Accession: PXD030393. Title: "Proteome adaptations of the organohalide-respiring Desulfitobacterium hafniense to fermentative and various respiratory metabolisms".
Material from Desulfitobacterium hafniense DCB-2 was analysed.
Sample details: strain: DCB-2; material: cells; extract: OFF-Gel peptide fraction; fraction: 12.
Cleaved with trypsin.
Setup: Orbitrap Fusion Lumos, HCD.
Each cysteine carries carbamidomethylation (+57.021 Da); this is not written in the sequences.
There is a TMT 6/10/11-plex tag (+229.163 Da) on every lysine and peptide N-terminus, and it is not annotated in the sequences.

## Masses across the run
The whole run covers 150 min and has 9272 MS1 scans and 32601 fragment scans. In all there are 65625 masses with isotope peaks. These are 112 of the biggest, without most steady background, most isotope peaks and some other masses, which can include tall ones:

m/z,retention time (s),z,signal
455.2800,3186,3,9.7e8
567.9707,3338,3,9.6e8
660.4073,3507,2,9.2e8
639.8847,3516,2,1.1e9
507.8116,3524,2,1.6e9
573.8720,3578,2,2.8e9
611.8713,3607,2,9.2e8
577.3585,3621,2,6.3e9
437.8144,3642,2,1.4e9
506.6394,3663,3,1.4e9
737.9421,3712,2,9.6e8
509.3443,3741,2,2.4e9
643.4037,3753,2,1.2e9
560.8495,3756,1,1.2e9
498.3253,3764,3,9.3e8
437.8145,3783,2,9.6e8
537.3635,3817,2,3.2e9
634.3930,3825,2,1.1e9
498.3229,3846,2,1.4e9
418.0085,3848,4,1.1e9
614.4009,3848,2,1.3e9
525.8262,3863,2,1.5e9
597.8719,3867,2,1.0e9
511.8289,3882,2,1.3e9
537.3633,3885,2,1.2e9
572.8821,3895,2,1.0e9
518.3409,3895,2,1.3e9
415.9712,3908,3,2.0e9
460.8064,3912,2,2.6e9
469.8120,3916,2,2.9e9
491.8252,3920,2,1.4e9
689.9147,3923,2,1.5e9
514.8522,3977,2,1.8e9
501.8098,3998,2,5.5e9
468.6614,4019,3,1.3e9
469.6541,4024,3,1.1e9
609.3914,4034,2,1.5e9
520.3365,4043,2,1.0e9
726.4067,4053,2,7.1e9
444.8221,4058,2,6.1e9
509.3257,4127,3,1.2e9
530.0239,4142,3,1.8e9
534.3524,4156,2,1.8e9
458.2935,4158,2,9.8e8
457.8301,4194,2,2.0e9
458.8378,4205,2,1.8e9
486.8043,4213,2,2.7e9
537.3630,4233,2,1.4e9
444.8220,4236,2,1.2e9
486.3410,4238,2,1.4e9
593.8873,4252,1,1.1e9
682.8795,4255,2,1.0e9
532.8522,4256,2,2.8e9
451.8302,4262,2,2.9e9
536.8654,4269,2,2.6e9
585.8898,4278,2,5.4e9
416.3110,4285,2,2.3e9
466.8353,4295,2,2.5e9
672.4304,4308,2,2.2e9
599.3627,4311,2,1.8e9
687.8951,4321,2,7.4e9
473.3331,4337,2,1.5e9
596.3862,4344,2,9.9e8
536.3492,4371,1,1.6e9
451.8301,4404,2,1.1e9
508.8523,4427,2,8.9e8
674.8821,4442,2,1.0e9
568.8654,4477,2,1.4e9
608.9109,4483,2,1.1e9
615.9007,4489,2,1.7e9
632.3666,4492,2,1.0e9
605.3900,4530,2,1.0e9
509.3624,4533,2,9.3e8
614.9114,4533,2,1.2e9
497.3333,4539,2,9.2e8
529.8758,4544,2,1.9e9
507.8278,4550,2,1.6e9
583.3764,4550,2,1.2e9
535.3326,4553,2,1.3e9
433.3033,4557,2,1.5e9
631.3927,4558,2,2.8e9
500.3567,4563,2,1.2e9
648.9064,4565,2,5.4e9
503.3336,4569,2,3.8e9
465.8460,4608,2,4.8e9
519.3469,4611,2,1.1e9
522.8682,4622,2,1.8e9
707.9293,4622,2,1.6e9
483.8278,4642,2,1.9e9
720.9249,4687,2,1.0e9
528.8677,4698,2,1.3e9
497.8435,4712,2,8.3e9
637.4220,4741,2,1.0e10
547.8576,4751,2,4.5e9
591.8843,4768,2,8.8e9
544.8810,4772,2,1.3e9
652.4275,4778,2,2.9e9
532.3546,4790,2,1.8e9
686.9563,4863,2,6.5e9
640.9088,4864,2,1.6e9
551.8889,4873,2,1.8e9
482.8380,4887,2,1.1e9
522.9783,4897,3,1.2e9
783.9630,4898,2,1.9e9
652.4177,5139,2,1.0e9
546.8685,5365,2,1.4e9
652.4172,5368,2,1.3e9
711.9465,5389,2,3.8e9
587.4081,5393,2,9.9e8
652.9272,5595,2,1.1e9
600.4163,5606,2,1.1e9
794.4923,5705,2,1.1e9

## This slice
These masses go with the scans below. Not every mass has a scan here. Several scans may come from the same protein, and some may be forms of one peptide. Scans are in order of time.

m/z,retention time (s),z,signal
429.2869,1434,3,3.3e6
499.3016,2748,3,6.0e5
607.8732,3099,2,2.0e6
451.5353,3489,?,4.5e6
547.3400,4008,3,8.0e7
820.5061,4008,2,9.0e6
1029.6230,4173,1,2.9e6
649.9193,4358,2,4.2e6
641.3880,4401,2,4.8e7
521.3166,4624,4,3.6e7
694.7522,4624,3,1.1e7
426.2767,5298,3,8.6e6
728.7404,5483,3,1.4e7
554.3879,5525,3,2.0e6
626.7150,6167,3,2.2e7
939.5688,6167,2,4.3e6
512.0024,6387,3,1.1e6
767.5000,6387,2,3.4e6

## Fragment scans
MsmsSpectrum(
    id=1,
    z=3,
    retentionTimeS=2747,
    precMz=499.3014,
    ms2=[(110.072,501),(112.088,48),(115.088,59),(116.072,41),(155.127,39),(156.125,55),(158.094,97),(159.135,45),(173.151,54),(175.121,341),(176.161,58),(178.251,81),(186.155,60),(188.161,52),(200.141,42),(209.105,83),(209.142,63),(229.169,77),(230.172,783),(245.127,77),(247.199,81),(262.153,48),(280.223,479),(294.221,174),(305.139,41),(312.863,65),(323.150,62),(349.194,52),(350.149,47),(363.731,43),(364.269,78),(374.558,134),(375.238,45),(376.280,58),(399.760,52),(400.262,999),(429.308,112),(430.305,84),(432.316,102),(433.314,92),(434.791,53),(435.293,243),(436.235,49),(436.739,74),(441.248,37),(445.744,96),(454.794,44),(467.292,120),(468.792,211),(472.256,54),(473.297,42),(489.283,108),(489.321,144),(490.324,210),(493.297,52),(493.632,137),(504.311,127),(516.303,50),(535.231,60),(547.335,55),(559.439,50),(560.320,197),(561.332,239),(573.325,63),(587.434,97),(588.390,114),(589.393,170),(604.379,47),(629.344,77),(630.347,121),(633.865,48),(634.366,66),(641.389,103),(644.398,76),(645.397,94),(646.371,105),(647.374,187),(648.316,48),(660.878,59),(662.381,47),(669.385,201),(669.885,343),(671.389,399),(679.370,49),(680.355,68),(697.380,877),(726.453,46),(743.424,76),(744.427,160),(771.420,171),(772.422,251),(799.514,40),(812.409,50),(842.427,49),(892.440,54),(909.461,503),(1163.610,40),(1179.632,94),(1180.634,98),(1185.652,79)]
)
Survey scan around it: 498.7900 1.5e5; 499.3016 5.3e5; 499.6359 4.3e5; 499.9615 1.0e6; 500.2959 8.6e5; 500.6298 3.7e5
Match: KPDHANISR
Confidence: high, 99%
Lower-ranked matches: none found
Ions assigned: 110.072 -> imm(H), 112.088 -> imm(R-NH3), 158.094 -> y1-NH3, 175.121 -> y1, 230.172 -> tag ion, 245.127 -> y2-NH3, 262.153 -> y2, 294.221 -> b1^2, 323.150 -> int. HAN, 349.194 -> y6^2, 350.149 -> int. PDH, 375.238 -> y3, 400.262 -> b3^2, 436.235 -> int. HANI, 468.792 -> b4^2, 472.256 -> y4-NH3, 489.283 -> y4, 493.297 -> precursor-H2O^3, 504.311 -> b5^2, 535.231 -> int. PDHAN, 559.439 -> a1, 560.320 -> y5, 561.332 -> b6^2, 587.434 -> b1, 648.316 -> int. PDHANI, 679.370 -> y6-H2O, 680.355 -> y6-NH3, 697.380 -> y6, 799.514 -> b3, 812.409 -> y7, 892.440 -> y8-NH3, 909.461 -> y8

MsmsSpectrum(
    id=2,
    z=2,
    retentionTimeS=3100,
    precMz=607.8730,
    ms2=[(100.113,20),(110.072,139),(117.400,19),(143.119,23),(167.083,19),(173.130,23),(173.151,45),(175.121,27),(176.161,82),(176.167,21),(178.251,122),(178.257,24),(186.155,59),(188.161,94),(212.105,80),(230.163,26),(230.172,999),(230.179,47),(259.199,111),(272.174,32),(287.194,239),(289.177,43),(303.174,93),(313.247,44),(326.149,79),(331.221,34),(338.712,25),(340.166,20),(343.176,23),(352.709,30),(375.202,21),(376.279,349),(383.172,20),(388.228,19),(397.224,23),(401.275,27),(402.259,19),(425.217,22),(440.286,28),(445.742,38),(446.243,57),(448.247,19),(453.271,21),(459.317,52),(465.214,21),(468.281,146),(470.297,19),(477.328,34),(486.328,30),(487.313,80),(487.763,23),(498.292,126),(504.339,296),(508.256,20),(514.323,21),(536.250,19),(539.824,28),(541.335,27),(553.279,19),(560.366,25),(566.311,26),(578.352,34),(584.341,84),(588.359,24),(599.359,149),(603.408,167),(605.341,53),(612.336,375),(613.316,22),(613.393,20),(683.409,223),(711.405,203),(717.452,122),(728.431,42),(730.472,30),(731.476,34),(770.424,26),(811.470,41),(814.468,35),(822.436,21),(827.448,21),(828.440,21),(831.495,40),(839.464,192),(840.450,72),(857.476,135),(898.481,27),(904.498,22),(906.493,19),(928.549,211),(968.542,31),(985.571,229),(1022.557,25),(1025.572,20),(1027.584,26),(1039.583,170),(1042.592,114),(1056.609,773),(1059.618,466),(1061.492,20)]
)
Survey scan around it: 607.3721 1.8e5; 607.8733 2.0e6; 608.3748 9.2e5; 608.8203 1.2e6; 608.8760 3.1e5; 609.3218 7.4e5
Match: GPNNVQK
Confidence: high, 99%
Lower-ranked matches: none found
Ions assigned: 230.172 -> tag ion, 259.199 -> a1, 287.194 -> b1, 326.149 -> int. PNN, 376.279 -> y1, 425.217 -> int. PNNV, 470.297 -> a3, 486.328 -> y2-H2O, 487.313 -> y2-NH3, 498.292 -> b3, 504.339 -> y2, 553.279 -> int. PNNVQ, 584.341 -> a4, 599.359 -> precursor-NH3^2, 603.408 -> y3, 612.336 -> b4, 683.409 -> a5, 711.405 -> b5, 717.452 -> y4, 811.470 -> a6, 814.468 -> y5-NH3, 822.436 -> b6-NH3, 831.495 -> y5, 839.464 -> b6, 928.549 -> y6

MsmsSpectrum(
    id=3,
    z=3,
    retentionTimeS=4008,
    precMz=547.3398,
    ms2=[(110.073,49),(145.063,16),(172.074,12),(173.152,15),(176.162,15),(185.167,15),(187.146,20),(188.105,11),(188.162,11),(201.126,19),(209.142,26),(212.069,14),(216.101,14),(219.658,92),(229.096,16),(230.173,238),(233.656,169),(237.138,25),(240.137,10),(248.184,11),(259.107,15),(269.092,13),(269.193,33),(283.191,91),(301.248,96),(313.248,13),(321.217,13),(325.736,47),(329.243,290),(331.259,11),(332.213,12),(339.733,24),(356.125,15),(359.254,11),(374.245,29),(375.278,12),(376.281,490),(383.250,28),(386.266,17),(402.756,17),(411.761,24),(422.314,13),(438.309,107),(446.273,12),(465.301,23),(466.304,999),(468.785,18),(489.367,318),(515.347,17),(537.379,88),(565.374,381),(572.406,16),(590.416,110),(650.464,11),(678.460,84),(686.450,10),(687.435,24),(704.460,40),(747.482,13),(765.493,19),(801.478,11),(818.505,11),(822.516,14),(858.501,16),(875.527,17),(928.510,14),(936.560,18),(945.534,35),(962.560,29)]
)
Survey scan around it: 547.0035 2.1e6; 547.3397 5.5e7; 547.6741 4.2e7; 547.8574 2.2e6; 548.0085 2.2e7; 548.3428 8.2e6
Match: VHVISGNNTLK
Confidence: high, 99%
Lower-ranked matches: none found
Ions assigned: 110.073 -> imm(H), 145.063 -> int. SG, 172.074 -> int. GN, 188.105 -> int. NT-CO, 201.126 -> int. IS, 209.142 -> int. HV-CO, 216.101 -> int. NT, 229.096 -> int. NN, 230.173 -> tag ion, 233.656 -> b2^2, 237.138 -> int. HV, 259.107 -> int. SGN, 283.191 -> b3^2, 301.248 -> a1, 329.243 -> b1, 339.733 -> b4^2, 359.254 -> y1-NH3, 374.245 -> b5-H2O^2, 376.281 -> y1, 383.250 -> b5^2, 402.756 -> b6-H2O^2, 411.761 -> b6^2, 438.309 -> a2, 466.304 -> b2, 468.785 -> b7^2, 489.367 -> y2, 537.379 -> a3, 565.374 -> b3, 572.406 -> y3-H2O, 590.416 -> y3, 650.464 -> a4, 678.460 -> b4, 686.450 -> y4-H2O, 687.435 -> y4-NH3, 704.460 -> y4, 747.482 -> b5-H2O, 765.493 -> b5, 801.478 -> y5-NH3, 818.505 -> y5, 822.516 -> b6, 858.501 -> y6-NH3, 875.527 -> y6, 936.560 -> b7, 945.534 -> y7-NH3, 962.560 -> y7

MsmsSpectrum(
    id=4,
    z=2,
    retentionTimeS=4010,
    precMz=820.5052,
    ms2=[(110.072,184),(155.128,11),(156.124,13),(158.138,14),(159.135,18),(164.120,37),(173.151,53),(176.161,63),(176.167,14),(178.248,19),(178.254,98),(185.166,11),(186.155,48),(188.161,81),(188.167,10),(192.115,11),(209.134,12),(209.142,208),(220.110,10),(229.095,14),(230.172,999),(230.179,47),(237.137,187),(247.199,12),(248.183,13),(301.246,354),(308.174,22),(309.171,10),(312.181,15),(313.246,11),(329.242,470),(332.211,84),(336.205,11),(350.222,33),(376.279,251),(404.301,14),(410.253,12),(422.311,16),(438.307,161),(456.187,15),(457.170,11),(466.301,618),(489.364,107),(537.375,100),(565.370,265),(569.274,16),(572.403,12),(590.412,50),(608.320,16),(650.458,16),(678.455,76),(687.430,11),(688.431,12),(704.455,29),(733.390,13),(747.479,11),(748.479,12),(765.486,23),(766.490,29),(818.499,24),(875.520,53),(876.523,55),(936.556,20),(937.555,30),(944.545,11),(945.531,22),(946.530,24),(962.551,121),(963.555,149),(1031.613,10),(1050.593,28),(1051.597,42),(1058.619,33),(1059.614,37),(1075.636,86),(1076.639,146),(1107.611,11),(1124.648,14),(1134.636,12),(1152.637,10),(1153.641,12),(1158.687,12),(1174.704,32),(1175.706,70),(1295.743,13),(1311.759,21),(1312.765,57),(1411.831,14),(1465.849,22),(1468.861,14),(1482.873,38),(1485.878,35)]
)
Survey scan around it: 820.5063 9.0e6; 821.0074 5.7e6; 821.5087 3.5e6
Same neutral mass as scan 3, at another charge and at about the same time. Recurring here: that scan's b7, y1, y2, y3, y4, y5, y6 and y7.
Match: VHVISGNNTLK
Confidence: high, 99%
Lower-ranked matches: none found
Ions assigned: 110.072 -> imm(H), 209.142 -> int. HV-CO, 229.095 -> int. NN, 230.172 -> tag ion, 237.137 -> int. HV, 301.246 -> a1, 329.242 -> b1, 350.222 -> int. HVI, 376.279 -> y1, 438.307 -> a2, 466.301 -> b2, 489.364 -> y2, 537.375 -> a3, 565.370 -> b3, 572.403 -> y3-H2O, 590.412 -> y3, 650.458 -> a4, 678.455 -> b4, 687.430 -> y4-NH3, 704.455 -> y4, 747.479 -> b5-H2O, 765.486 -> b5, 818.499 -> y5, 875.520 -> y6, 876.523 -> y6 isotope, 936.556 -> b7, 944.545 -> y7-H2O, 945.531 -> y7-NH3, 946.530 -> y7-NH3 isotope, 962.551 -> y7, 1050.593 -> b8, 1058.619 -> y8-NH3, 1059.614 -> y8-NH3 isotope, 1075.636 -> y8, 1174.704 -> y9, 1311.759 -> y10

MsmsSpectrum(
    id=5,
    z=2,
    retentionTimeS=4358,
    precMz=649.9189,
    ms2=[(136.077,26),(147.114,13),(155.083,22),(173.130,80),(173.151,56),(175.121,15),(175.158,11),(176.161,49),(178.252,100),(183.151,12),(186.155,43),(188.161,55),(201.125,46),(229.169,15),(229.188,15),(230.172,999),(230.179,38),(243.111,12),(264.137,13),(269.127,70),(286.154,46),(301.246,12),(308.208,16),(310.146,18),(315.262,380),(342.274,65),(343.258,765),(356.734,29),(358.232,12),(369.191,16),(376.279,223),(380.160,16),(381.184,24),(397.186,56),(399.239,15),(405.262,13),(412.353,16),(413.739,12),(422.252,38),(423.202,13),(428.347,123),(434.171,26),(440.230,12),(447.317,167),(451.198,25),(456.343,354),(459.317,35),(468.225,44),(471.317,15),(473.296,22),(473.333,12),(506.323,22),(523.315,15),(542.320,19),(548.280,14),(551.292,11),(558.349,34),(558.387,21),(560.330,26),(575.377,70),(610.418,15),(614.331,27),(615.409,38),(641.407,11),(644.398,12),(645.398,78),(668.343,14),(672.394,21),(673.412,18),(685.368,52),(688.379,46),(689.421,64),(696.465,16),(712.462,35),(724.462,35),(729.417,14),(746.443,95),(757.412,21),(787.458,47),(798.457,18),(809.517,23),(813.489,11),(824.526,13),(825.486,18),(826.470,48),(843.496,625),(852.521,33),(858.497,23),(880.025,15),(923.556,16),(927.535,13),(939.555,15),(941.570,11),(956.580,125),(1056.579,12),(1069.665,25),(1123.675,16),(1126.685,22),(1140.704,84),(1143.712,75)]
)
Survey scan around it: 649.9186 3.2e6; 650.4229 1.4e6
Match: LLPGNQAK
Confidence: high, 99%
Lower-ranked matches: none found
Ions assigned: 155.083 -> int. PG, 230.172 -> tag ion, 243.111 -> int. NQ, 269.127 -> int. PGN, 315.262 -> a1, 343.258 -> b1, 376.279 -> y1, 397.186 -> int. PGNQ, 413.739 -> y6-NH3^2, 422.252 -> y6^2, 428.347 -> a2, 447.317 -> y2, 456.343 -> b2, 468.225 -> int. PGNQA, 558.349 -> y3-NH3, 575.377 -> y3, 610.418 -> b4, 641.407 -> precursor-NH3^2, 672.394 -> y4-NH3, 689.421 -> y4, 696.465 -> a5, 724.462 -> b5, 729.417 -> y5-NH3, 746.443 -> y5, 824.526 -> a6, 826.470 -> y6-NH3, 843.496 -> y6, 852.521 -> b6, 923.556 -> b7, 939.555 -> y7-NH3, 956.580 -> y7

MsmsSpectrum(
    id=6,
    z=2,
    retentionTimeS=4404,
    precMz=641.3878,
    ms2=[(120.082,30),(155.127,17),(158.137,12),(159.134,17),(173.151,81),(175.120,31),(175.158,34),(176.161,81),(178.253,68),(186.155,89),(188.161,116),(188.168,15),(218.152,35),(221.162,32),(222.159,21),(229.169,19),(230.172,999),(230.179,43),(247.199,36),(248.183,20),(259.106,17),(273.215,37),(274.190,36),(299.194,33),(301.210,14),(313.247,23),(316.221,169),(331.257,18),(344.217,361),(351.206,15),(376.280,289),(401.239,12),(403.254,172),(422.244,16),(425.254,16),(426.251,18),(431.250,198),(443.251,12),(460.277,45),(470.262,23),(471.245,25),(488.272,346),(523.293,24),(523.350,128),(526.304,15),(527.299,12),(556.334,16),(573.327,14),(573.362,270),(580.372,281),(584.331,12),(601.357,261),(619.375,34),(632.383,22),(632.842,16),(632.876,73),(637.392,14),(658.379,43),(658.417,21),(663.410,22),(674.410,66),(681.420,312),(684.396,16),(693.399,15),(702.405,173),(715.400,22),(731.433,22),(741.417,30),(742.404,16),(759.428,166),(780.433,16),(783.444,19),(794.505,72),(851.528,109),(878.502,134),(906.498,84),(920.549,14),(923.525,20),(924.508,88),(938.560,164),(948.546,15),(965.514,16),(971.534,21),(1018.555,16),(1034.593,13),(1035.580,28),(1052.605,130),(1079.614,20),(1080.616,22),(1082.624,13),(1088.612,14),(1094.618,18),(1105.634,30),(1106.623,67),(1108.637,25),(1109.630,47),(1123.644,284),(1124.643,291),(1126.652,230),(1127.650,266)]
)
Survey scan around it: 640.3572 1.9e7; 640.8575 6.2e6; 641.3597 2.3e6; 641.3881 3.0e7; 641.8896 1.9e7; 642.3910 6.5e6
Match: NSGLTGFK
Confidence: high, 99%
Lower-ranked matches: none found
Ions assigned: 120.082 -> imm(F), 230.172 -> tag ion, 316.221 -> a1, 344.217 -> b1, 376.280 -> y1, 403.254 -> a2, 431.250 -> b2, 460.277 -> a3, 470.262 -> b3-H2O, 471.245 -> b3-NH3, 488.272 -> b3, 523.350 -> y2, 573.362 -> a4, 580.372 -> y3, 584.331 -> b4-NH3, 601.357 -> b4, 632.383 -> precursor-H2O^2, 632.876 -> precursor-NH3^2, 663.410 -> y4-H2O, 674.410 -> a5, 681.420 -> y4, 684.396 -> b5-H2O, 702.405 -> b5, 731.433 -> a6, 741.417 -> b6-H2O, 742.404 -> b6-NH3, 759.428 -> b6, 794.505 -> y5, 851.528 -> y6, 878.502 -> a7, 906.498 -> b7, 920.549 -> y7-H2O, 938.560 -> y7

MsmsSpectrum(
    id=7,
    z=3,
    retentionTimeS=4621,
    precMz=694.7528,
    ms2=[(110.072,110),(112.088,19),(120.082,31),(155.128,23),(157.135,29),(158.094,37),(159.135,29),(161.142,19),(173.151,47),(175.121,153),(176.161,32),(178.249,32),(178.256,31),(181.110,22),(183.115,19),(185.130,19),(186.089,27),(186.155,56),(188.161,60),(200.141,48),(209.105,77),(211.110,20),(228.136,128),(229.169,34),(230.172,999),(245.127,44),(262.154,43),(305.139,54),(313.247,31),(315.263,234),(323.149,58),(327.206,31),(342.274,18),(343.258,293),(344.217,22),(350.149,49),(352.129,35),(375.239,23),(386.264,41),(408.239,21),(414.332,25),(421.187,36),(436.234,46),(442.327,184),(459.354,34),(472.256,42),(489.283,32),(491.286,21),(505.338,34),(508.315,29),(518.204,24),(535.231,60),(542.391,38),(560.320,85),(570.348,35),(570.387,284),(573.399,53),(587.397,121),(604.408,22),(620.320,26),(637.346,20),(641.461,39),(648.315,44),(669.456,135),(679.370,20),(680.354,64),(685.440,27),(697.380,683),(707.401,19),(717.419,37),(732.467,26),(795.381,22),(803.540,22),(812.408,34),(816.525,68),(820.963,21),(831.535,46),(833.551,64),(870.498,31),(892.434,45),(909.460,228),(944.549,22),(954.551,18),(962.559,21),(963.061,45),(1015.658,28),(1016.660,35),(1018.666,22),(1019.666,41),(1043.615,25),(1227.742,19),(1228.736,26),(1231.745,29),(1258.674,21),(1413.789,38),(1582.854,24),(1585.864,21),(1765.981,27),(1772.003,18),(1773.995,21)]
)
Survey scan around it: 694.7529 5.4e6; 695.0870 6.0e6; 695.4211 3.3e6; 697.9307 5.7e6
Compared with scan 1, this peptide measures about 586.35 Da heavier. Recurring here: scan 1's y1, y2, y3, y4, y5, y6, y7 and y8. Moved by the same mass, divided by the ion's charge: that scan's b1^2 to 587.397 (b6^2 here).
Match: IVQVFKPDHANISR
Confidence: high, 99%
Lower-ranked matches: none found
Ions assigned: 110.072 -> imm(H), 112.088 -> imm(R-NH3), 120.082 -> imm(F), 158.094 -> y1-NH3, 175.121 -> y1, 181.110 -> int. HA-CO, 186.089 -> int. AN, 200.141 -> int. VQ-CO, 209.105 -> int. HA, 228.136 -> int. VQ, 230.172 -> tag ion, 245.127 -> y2-NH3, 262.154 -> y2, 315.263 -> a1, 323.149 -> int. HAN, 327.206 -> int. VQV, 343.258 -> b1, 350.149 -> int. PDH, 375.239 -> y3, 414.332 -> a2, 421.187 -> int. PDHA, 436.234 -> int. HANI, 442.327 -> b2, 472.256 -> y4-NH3, 489.283 -> y4, 505.338 -> int. FK, 535.231 -> int. PDHAN, 542.391 -> a3, 560.320 -> y5, 570.348 -> int. KPD, 570.387 -> b3, 587.397 -> b6^2, 604.408 -> int. VFK, 641.461 -> a4, 648.315 -> int. PDHANI, 669.456 -> b4, 679.370 -> y6-H2O, 680.354 -> y6-NH3, 697.380 -> y6, 707.401 -> y10^2, 717.419 -> int. FKPD, 732.467 -> int. QVFK, 795.381 -> y7-NH3, 812.408 -> y7, 816.525 -> b5, 820.963 -> y12^2, 870.498 -> y13^2, 892.434 -> y8-NH3, 909.460 -> y8, 1413.789 -> y10

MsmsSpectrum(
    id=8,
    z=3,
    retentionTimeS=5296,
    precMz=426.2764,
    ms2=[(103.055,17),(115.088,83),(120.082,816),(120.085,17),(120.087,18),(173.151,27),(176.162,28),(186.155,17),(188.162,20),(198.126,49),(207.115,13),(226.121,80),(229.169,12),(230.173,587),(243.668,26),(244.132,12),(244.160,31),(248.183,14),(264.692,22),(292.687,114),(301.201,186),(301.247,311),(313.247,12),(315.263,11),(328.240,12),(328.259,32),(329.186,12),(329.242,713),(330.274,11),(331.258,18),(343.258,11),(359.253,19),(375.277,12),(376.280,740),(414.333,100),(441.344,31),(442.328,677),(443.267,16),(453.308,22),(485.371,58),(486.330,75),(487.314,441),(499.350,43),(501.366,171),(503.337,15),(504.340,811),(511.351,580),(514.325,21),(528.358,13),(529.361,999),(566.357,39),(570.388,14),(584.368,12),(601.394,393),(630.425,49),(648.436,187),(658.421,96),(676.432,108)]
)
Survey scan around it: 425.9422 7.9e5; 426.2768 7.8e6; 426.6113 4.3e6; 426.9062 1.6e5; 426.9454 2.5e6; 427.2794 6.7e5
Match: VISFPQK
Confidence: high, 98%
Lower-ranked matches: none found
Ions assigned: 120.082 -> imm(F), 198.126 -> int. PQ-CO, 226.121 -> int. PQ, 230.173 -> tag ion, 244.160 -> y2-NH3^2, 292.687 -> y3-NH3^2, 301.201 -> y3^2, 301.247 -> a1, 329.242 -> b1, 359.253 -> y1-NH3, 376.280 -> y1, 414.333 -> a2, 442.328 -> b2, 486.330 -> y2-H2O, 487.314 -> y2-NH3, 501.366 -> a3, 504.340 -> y2, 511.351 -> b3-H2O, 529.361 -> b3, 584.368 -> y3-NH3, 601.394 -> y3, 648.436 -> a4, 658.421 -> b4-H2O, 676.432 -> b4

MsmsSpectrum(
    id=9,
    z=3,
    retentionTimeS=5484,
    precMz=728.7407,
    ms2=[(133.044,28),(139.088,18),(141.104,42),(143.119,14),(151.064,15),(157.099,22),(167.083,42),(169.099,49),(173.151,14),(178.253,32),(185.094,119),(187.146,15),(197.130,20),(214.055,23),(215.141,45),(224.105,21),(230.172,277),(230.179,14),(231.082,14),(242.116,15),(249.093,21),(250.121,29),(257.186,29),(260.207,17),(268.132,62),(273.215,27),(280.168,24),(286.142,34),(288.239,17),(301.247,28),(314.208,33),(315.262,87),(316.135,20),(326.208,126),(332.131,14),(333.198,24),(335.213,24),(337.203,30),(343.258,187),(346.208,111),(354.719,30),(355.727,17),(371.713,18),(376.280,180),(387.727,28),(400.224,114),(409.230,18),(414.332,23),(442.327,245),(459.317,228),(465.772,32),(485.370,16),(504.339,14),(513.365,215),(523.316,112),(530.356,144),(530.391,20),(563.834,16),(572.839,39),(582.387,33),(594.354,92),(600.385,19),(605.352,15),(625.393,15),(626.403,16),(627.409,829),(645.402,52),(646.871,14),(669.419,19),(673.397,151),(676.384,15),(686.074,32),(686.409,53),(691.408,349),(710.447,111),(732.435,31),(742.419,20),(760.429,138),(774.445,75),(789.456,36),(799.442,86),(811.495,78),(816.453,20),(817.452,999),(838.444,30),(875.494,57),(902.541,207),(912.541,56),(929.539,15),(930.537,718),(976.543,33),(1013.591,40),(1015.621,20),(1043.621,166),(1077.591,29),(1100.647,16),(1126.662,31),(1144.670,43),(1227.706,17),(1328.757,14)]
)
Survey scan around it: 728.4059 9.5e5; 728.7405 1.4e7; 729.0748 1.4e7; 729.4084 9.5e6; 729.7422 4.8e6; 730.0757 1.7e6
Match: IVACSGLLTTTM(ox)PAM(ox)K
Confidence: high, 99%
Lower-ranked matches: none found
Ions assigned: 133.044 -> imm(C(cam)), 141.104 -> int. PA-CO, 169.099 -> int. PA, 187.146 -> int. LT-CO, 197.130 -> int. LT-H2O, 215.141 -> int. LT, 230.172 -> tag ion, 231.082 -> int. TM(ox)-H2O, 249.093 -> int. TM(ox), 314.208 -> y4-CH4SO^2, 315.262 -> a1, 316.135 -> int. M(ox)PA, 343.258 -> b1, 346.208 -> y4^2, 376.280 -> y1, 414.332 -> a2, 442.327 -> b2, 459.317 -> y2-CH4SO, 485.370 -> a3, 513.365 -> b3, 523.316 -> y2, 530.356 -> y3-CH4SO, 594.354 -> y3, 627.409 -> y4-CH4SO, 645.402 -> a4, 673.397 -> b4, 691.408 -> y4, 732.435 -> a5, 742.419 -> b5-H2O, 760.429 -> b5, 774.445 -> y5-CH4SO, 789.456 -> a6, 799.442 -> b6-H2O, 817.452 -> b6, 838.444 -> y5, 875.494 -> y6-CH4SO, 902.541 -> a7, 930.537 -> b7, 976.543 -> y7-CH4SO, 1015.621 -> a8, 1043.621 -> b8, 1077.591 -> y8-CH4SO, 1126.662 -> b9-H2O, 1144.670 -> b9, 1227.706 -> b10-H2O, 1328.757 -> b11-H2O

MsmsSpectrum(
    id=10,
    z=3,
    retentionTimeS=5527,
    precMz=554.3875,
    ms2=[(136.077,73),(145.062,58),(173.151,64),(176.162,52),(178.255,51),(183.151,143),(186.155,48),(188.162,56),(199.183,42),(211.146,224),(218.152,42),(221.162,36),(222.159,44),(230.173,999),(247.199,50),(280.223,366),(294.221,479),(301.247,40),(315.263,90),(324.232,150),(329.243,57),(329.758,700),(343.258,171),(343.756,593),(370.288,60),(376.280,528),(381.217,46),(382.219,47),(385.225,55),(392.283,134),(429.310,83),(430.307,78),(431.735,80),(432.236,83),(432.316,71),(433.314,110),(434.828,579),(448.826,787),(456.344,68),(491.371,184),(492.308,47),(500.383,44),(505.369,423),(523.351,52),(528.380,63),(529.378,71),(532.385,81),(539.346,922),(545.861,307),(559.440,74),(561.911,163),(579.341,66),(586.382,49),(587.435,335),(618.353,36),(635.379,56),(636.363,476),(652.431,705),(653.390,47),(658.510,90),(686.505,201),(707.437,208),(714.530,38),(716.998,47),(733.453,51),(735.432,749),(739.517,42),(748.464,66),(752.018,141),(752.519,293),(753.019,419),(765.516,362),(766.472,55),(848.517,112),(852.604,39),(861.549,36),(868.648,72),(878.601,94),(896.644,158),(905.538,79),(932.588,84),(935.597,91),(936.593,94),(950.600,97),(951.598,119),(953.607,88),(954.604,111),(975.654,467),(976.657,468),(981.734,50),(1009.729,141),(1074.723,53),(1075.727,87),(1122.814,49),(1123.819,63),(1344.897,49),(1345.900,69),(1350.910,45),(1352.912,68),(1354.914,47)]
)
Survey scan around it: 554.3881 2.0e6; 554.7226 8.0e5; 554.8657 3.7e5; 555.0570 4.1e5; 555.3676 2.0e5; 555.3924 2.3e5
Match: KVPLIIYK
Confidence: high, 99%
Lower-ranked matches: none found
Ions assigned: 136.077 -> imm(Y), 230.173 -> tag ion, 294.221 -> b1^2, 324.232 -> int. PLI, 343.756 -> b2^2, 376.280 -> y1, 392.283 -> b3^2, 448.826 -> b4^2, 505.369 -> b5^2, 539.346 -> y2, 559.440 -> a1, 561.911 -> b6^2, 587.435 -> b1, 652.431 -> y3, 658.510 -> a2, 686.505 -> b2, 765.516 -> y4, 868.648 -> a4, 878.601 -> y5, 896.644 -> b4, 975.654 -> y6, 976.657 -> y6 isotope, 981.734 -> a5, 1009.729 -> b5, 1074.723 -> y7, 1122.814 -> b6, 1123.819 -> b6 isotope

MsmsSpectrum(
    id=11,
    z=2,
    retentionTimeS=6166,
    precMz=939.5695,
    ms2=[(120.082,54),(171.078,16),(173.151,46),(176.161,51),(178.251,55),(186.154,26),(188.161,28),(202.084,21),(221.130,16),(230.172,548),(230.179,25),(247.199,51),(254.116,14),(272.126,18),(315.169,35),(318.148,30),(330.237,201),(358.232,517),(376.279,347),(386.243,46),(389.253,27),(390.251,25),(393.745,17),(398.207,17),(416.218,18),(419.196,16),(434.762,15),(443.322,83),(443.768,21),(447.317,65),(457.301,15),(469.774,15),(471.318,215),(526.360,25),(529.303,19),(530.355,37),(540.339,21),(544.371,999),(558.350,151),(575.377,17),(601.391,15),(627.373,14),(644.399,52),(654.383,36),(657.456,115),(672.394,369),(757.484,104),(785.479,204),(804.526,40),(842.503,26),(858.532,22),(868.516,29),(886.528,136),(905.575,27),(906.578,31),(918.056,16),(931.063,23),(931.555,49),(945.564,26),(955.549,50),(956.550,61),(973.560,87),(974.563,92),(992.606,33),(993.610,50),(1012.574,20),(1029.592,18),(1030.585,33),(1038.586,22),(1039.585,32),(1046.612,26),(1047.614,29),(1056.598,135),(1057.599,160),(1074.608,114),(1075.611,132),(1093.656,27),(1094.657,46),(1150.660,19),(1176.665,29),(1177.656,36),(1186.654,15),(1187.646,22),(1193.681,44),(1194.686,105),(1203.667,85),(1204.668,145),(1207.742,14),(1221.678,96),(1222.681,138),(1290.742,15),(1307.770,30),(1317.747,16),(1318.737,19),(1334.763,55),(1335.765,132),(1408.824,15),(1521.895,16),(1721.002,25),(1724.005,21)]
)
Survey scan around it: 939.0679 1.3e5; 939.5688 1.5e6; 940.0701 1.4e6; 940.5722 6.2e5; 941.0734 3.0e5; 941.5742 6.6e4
Match: QLSNLTSTFIPAK
Confidence: high, 99%
Lower-ranked matches: none found
Ions assigned: 120.082 -> imm(F), 202.084 -> int. SN, 230.172 -> tag ion, 315.169 -> int. LSN, 330.237 -> a1, 358.232 -> b1, 376.279 -> y1, 416.218 -> int. SNLT, 443.322 -> a2, 447.317 -> y2, 471.318 -> b2, 526.360 -> y3-H2O, 530.355 -> a3, 540.339 -> b3-H2O, 544.371 -> y3, 558.350 -> b3, 644.399 -> a4, 654.383 -> b4-H2O, 657.456 -> y4, 672.394 -> b4, 757.484 -> a5, 785.479 -> b5, 804.526 -> y5, 858.532 -> a6, 868.516 -> b6-H2O, 886.528 -> b6, 905.575 -> y6, 906.578 -> y6 isotope, 945.564 -> a7, 955.549 -> b7-H2O, 973.560 -> b7, 974.563 -> b7 isotope, 992.606 -> y7, 1046.612 -> a8, 1047.614 -> a8 isotope, 1056.598 -> b8-H2O, 1057.599 -> b8-H2O isotope, 1074.608 -> b8, 1075.611 -> b8 isotope, 1093.656 -> y8, 1193.681 -> a9, 1203.667 -> b9-H2O, 1221.678 -> b9, 1222.681 -> b9 isotope, 1317.747 -> b10-NH3, 1334.763 -> b10

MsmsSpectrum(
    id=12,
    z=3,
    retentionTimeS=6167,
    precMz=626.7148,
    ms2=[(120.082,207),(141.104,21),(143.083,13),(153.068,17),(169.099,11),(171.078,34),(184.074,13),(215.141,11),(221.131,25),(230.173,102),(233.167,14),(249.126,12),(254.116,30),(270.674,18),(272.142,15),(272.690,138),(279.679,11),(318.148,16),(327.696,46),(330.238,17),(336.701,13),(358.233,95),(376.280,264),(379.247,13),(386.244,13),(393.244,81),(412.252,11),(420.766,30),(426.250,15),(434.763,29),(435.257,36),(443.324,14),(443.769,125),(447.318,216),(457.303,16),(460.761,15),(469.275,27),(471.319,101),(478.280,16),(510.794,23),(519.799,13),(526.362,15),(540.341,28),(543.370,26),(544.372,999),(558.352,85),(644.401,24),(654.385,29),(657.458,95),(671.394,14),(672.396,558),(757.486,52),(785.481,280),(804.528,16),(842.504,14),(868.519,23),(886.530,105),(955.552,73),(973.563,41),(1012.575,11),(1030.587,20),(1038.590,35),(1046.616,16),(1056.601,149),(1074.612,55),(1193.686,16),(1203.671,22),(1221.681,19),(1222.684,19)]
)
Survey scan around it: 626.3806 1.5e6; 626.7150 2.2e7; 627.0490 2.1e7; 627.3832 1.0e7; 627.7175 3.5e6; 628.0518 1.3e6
Same neutral mass as scan 11, at another charge and at about the same time. Recurring here: scan 11's b7, b8, b9, y1, y2, y3, y4 and y5.
Match: QLSNLTSTFIPAK
Confidence: high, 99%
Lower-ranked matches: none found
Ions assigned: 120.082 -> imm(F), 141.104 -> int. PA-CO, 169.099 -> int. PA, 215.141 -> int. LT, 221.131 -> int. TF-CO, 230.173 -> tag ion, 249.126 -> int. TF, 272.690 -> y3^2, 330.238 -> a1, 358.233 -> b1, 376.280 -> y1, 443.324 -> a2, 447.318 -> y2, 471.319 -> b2, 526.362 -> y3-H2O, 540.341 -> b3-H2O, 544.372 -> y3, 558.352 -> b3, 644.401 -> a4, 654.385 -> b4-H2O, 657.458 -> y4, 672.396 -> b4, 757.486 -> a5, 785.481 -> b5, 804.528 -> y5, 868.519 -> b6-H2O, 886.530 -> b6, 955.552 -> b7-H2O, 973.563 -> b7, 1046.616 -> a8, 1056.601 -> b8-H2O, 1074.612 -> b8, 1193.686 -> a9, 1203.671 -> b9-H2O, 1221.681 -> b9, 1222.684 -> b9 isotope

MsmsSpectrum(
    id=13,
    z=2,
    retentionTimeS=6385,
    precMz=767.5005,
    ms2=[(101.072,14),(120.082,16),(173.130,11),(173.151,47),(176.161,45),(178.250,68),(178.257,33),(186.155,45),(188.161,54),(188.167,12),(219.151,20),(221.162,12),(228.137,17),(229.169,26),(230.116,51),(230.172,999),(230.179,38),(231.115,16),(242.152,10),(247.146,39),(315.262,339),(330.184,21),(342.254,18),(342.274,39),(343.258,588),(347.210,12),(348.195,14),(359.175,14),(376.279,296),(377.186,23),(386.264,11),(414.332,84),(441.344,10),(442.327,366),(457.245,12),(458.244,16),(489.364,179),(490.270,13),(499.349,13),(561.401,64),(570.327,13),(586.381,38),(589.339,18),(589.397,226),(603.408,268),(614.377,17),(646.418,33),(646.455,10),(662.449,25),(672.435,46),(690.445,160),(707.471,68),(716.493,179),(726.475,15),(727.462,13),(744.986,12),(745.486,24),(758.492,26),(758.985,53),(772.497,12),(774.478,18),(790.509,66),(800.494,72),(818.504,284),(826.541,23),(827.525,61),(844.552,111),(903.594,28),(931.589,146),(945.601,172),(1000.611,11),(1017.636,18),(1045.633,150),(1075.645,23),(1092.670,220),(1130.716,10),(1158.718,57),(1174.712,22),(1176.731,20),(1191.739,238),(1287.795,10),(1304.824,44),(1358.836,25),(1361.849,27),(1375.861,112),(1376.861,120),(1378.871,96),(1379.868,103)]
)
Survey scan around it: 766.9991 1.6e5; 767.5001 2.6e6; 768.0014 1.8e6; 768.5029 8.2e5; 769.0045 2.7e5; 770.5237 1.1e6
Match: IVFTQINLK
Confidence: high, 99%
Lower-ranked matches: none found
Ions assigned: 101.072 -> imm(Q), 120.082 -> imm(F), 219.151 -> int. VF-CO, 228.137 -> int. IN, 230.116 -> int. TQ, 230.172 -> tag ion, 242.152 -> int. QI, 247.146 -> int. VF, 315.262 -> a1, 330.184 -> int. VFT-H2O, 343.258 -> b1, 348.195 -> int. VFT, 359.175 -> int. FTQ-H2O, 376.279 -> y1, 377.186 -> int. FTQ, 414.332 -> a2, 442.327 -> b2, 457.245 -> int. TQIN, 489.364 -> y2, 490.270 -> int. FTQI, 561.401 -> a3, 586.381 -> y3-NH3, 589.397 -> b3, 603.408 -> y3, 662.449 -> a4, 672.435 -> b4-H2O, 690.445 -> b4, 716.493 -> y4, 758.492 -> precursor-H2O^2, 758.985 -> precursor-NH3^2, 790.509 -> a5, 800.494 -> b5-H2O, 818.504 -> b5, 827.525 -> y5-NH3, 844.552 -> y5, 903.594 -> a6, 931.589 -> b6, 945.601 -> y6, 1017.636 -> a7, 1045.633 -> b7, 1075.645 -> y7-NH3, 1092.670 -> y7, 1130.716 -> a8, 1158.718 -> b8, 1174.712 -> y8-NH3, 1191.739 -> y8

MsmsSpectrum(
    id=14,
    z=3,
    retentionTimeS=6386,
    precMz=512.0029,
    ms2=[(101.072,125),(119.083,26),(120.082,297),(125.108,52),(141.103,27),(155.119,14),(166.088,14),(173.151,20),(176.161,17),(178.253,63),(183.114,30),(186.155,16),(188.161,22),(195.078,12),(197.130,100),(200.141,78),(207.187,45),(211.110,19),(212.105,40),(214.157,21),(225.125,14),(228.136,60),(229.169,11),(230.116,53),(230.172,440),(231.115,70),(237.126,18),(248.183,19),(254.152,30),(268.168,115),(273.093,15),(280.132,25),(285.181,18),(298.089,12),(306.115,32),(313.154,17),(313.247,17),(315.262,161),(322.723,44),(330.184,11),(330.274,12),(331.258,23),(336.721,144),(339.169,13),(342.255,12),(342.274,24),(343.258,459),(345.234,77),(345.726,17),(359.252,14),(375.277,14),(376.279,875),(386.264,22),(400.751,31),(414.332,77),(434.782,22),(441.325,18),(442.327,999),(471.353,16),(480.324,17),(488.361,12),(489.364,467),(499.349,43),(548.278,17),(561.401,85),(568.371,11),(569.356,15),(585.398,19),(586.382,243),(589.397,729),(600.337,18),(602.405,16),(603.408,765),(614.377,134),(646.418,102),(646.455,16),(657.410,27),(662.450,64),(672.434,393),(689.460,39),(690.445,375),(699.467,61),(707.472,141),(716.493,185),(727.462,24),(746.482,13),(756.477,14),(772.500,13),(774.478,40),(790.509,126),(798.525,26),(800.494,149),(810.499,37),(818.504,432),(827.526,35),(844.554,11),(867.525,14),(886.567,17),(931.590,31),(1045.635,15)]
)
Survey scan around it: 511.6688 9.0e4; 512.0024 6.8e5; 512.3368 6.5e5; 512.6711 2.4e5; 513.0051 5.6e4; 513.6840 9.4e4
The same neutral mass as scan 13, at another charge and at about the same time. Shared peaks include scan 13's b5, b6, b7, y1, y2, y3, y4 and y5.
Match: IVFTQINLK
Confidence: high, 99%
Lower-ranked matches: none found
Ions assigned: 101.072 -> imm(Q), 120.082 -> imm(F), 200.141 -> int. IN-CO, 212.105 -> int. TQ-H2O, 228.136 -> int. IN, 230.116 -> int. TQ, 230.172 -> tag ion, 315.262 -> a1, 343.258 -> b1, 359.252 -> y1-NH3, 376.279 -> y1, 414.332 -> a2, 442.327 -> b2, 471.353 -> y2-H2O, 489.364 -> y2, 561.401 -> a3, 585.398 -> y3-H2O, 586.382 -> y3-NH3, 589.397 -> b3, 603.408 -> y3, 662.450 -> a4, 672.434 -> b4-H2O, 690.445 -> b4, 699.467 -> y4-NH3, 716.493 -> y4, 790.509 -> a5, 800.494 -> b5-H2O, 818.504 -> b5, 827.526 -> y5-NH3, 844.554 -> y5, 931.590 -> b6, 1045.635 -> b7

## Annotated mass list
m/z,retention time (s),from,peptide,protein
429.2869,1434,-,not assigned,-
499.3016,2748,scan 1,KPDHANISR,AAA ATPase (B8FVS7)
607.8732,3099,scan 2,GPNNVQK,AAA ATPase (B8FVS7)
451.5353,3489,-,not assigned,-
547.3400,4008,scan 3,VHVISGNNTLK,AAA ATPase (B8FVS7)
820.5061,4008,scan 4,VHVISGNNTLK,AAA ATPase (B8FVS7)
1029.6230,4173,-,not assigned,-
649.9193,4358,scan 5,LLPGNQAK,AAA ATPase (B8FVS7)
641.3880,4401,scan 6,NSGLTGFK,Cobalamin B12-binding domain protein (B8FXL1)
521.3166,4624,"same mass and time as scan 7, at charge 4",IVQVFKPDHANISR,AAA ATPase (B8FVS7)
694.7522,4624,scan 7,IVQVFKPDHANISR,AAA ATPase (B8FVS7)
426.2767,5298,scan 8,VISFPQK,AAA ATPase (B8FVS7)
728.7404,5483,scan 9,IVACSGLLTTTM(ox)PAM(ox)K,Cobalamin B12-binding domain protein (B8FXL1)
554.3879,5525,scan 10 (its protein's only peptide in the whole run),KVPLIIYK,Sulfatase (B8G1H8) (rests on one peptide)
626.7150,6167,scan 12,QLSNLTSTFIPAK,AAA ATPase (B8FVS7)
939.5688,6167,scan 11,QLSNLTSTFIPAK,AAA ATPase (B8FVS7)
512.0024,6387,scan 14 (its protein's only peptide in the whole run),IVFTQINLK,Uncharacterized protein (B8FRR3) (rests on one peptide)
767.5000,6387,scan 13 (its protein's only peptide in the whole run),IVFTQINLK,Uncharacterized protein (B8FRR3) (rests on one peptide)

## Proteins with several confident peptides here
- Scans 1, 2, 3, 4, 5, 7, 8, 11 and 12: 7 peptides of AAA ATPase (Dhaf_0648, B8FVS7). These scans cover residues 56-76, 89-99, 122-134, 172-178 and 202-209 of its 340 residues.
- Scans 6 and 9: 2 peptides of Cobalamin B12-binding domain protein (Dhaf_4611, B8FXL1). These scans cover residues 142-157 and 165-172 of its 210 residues.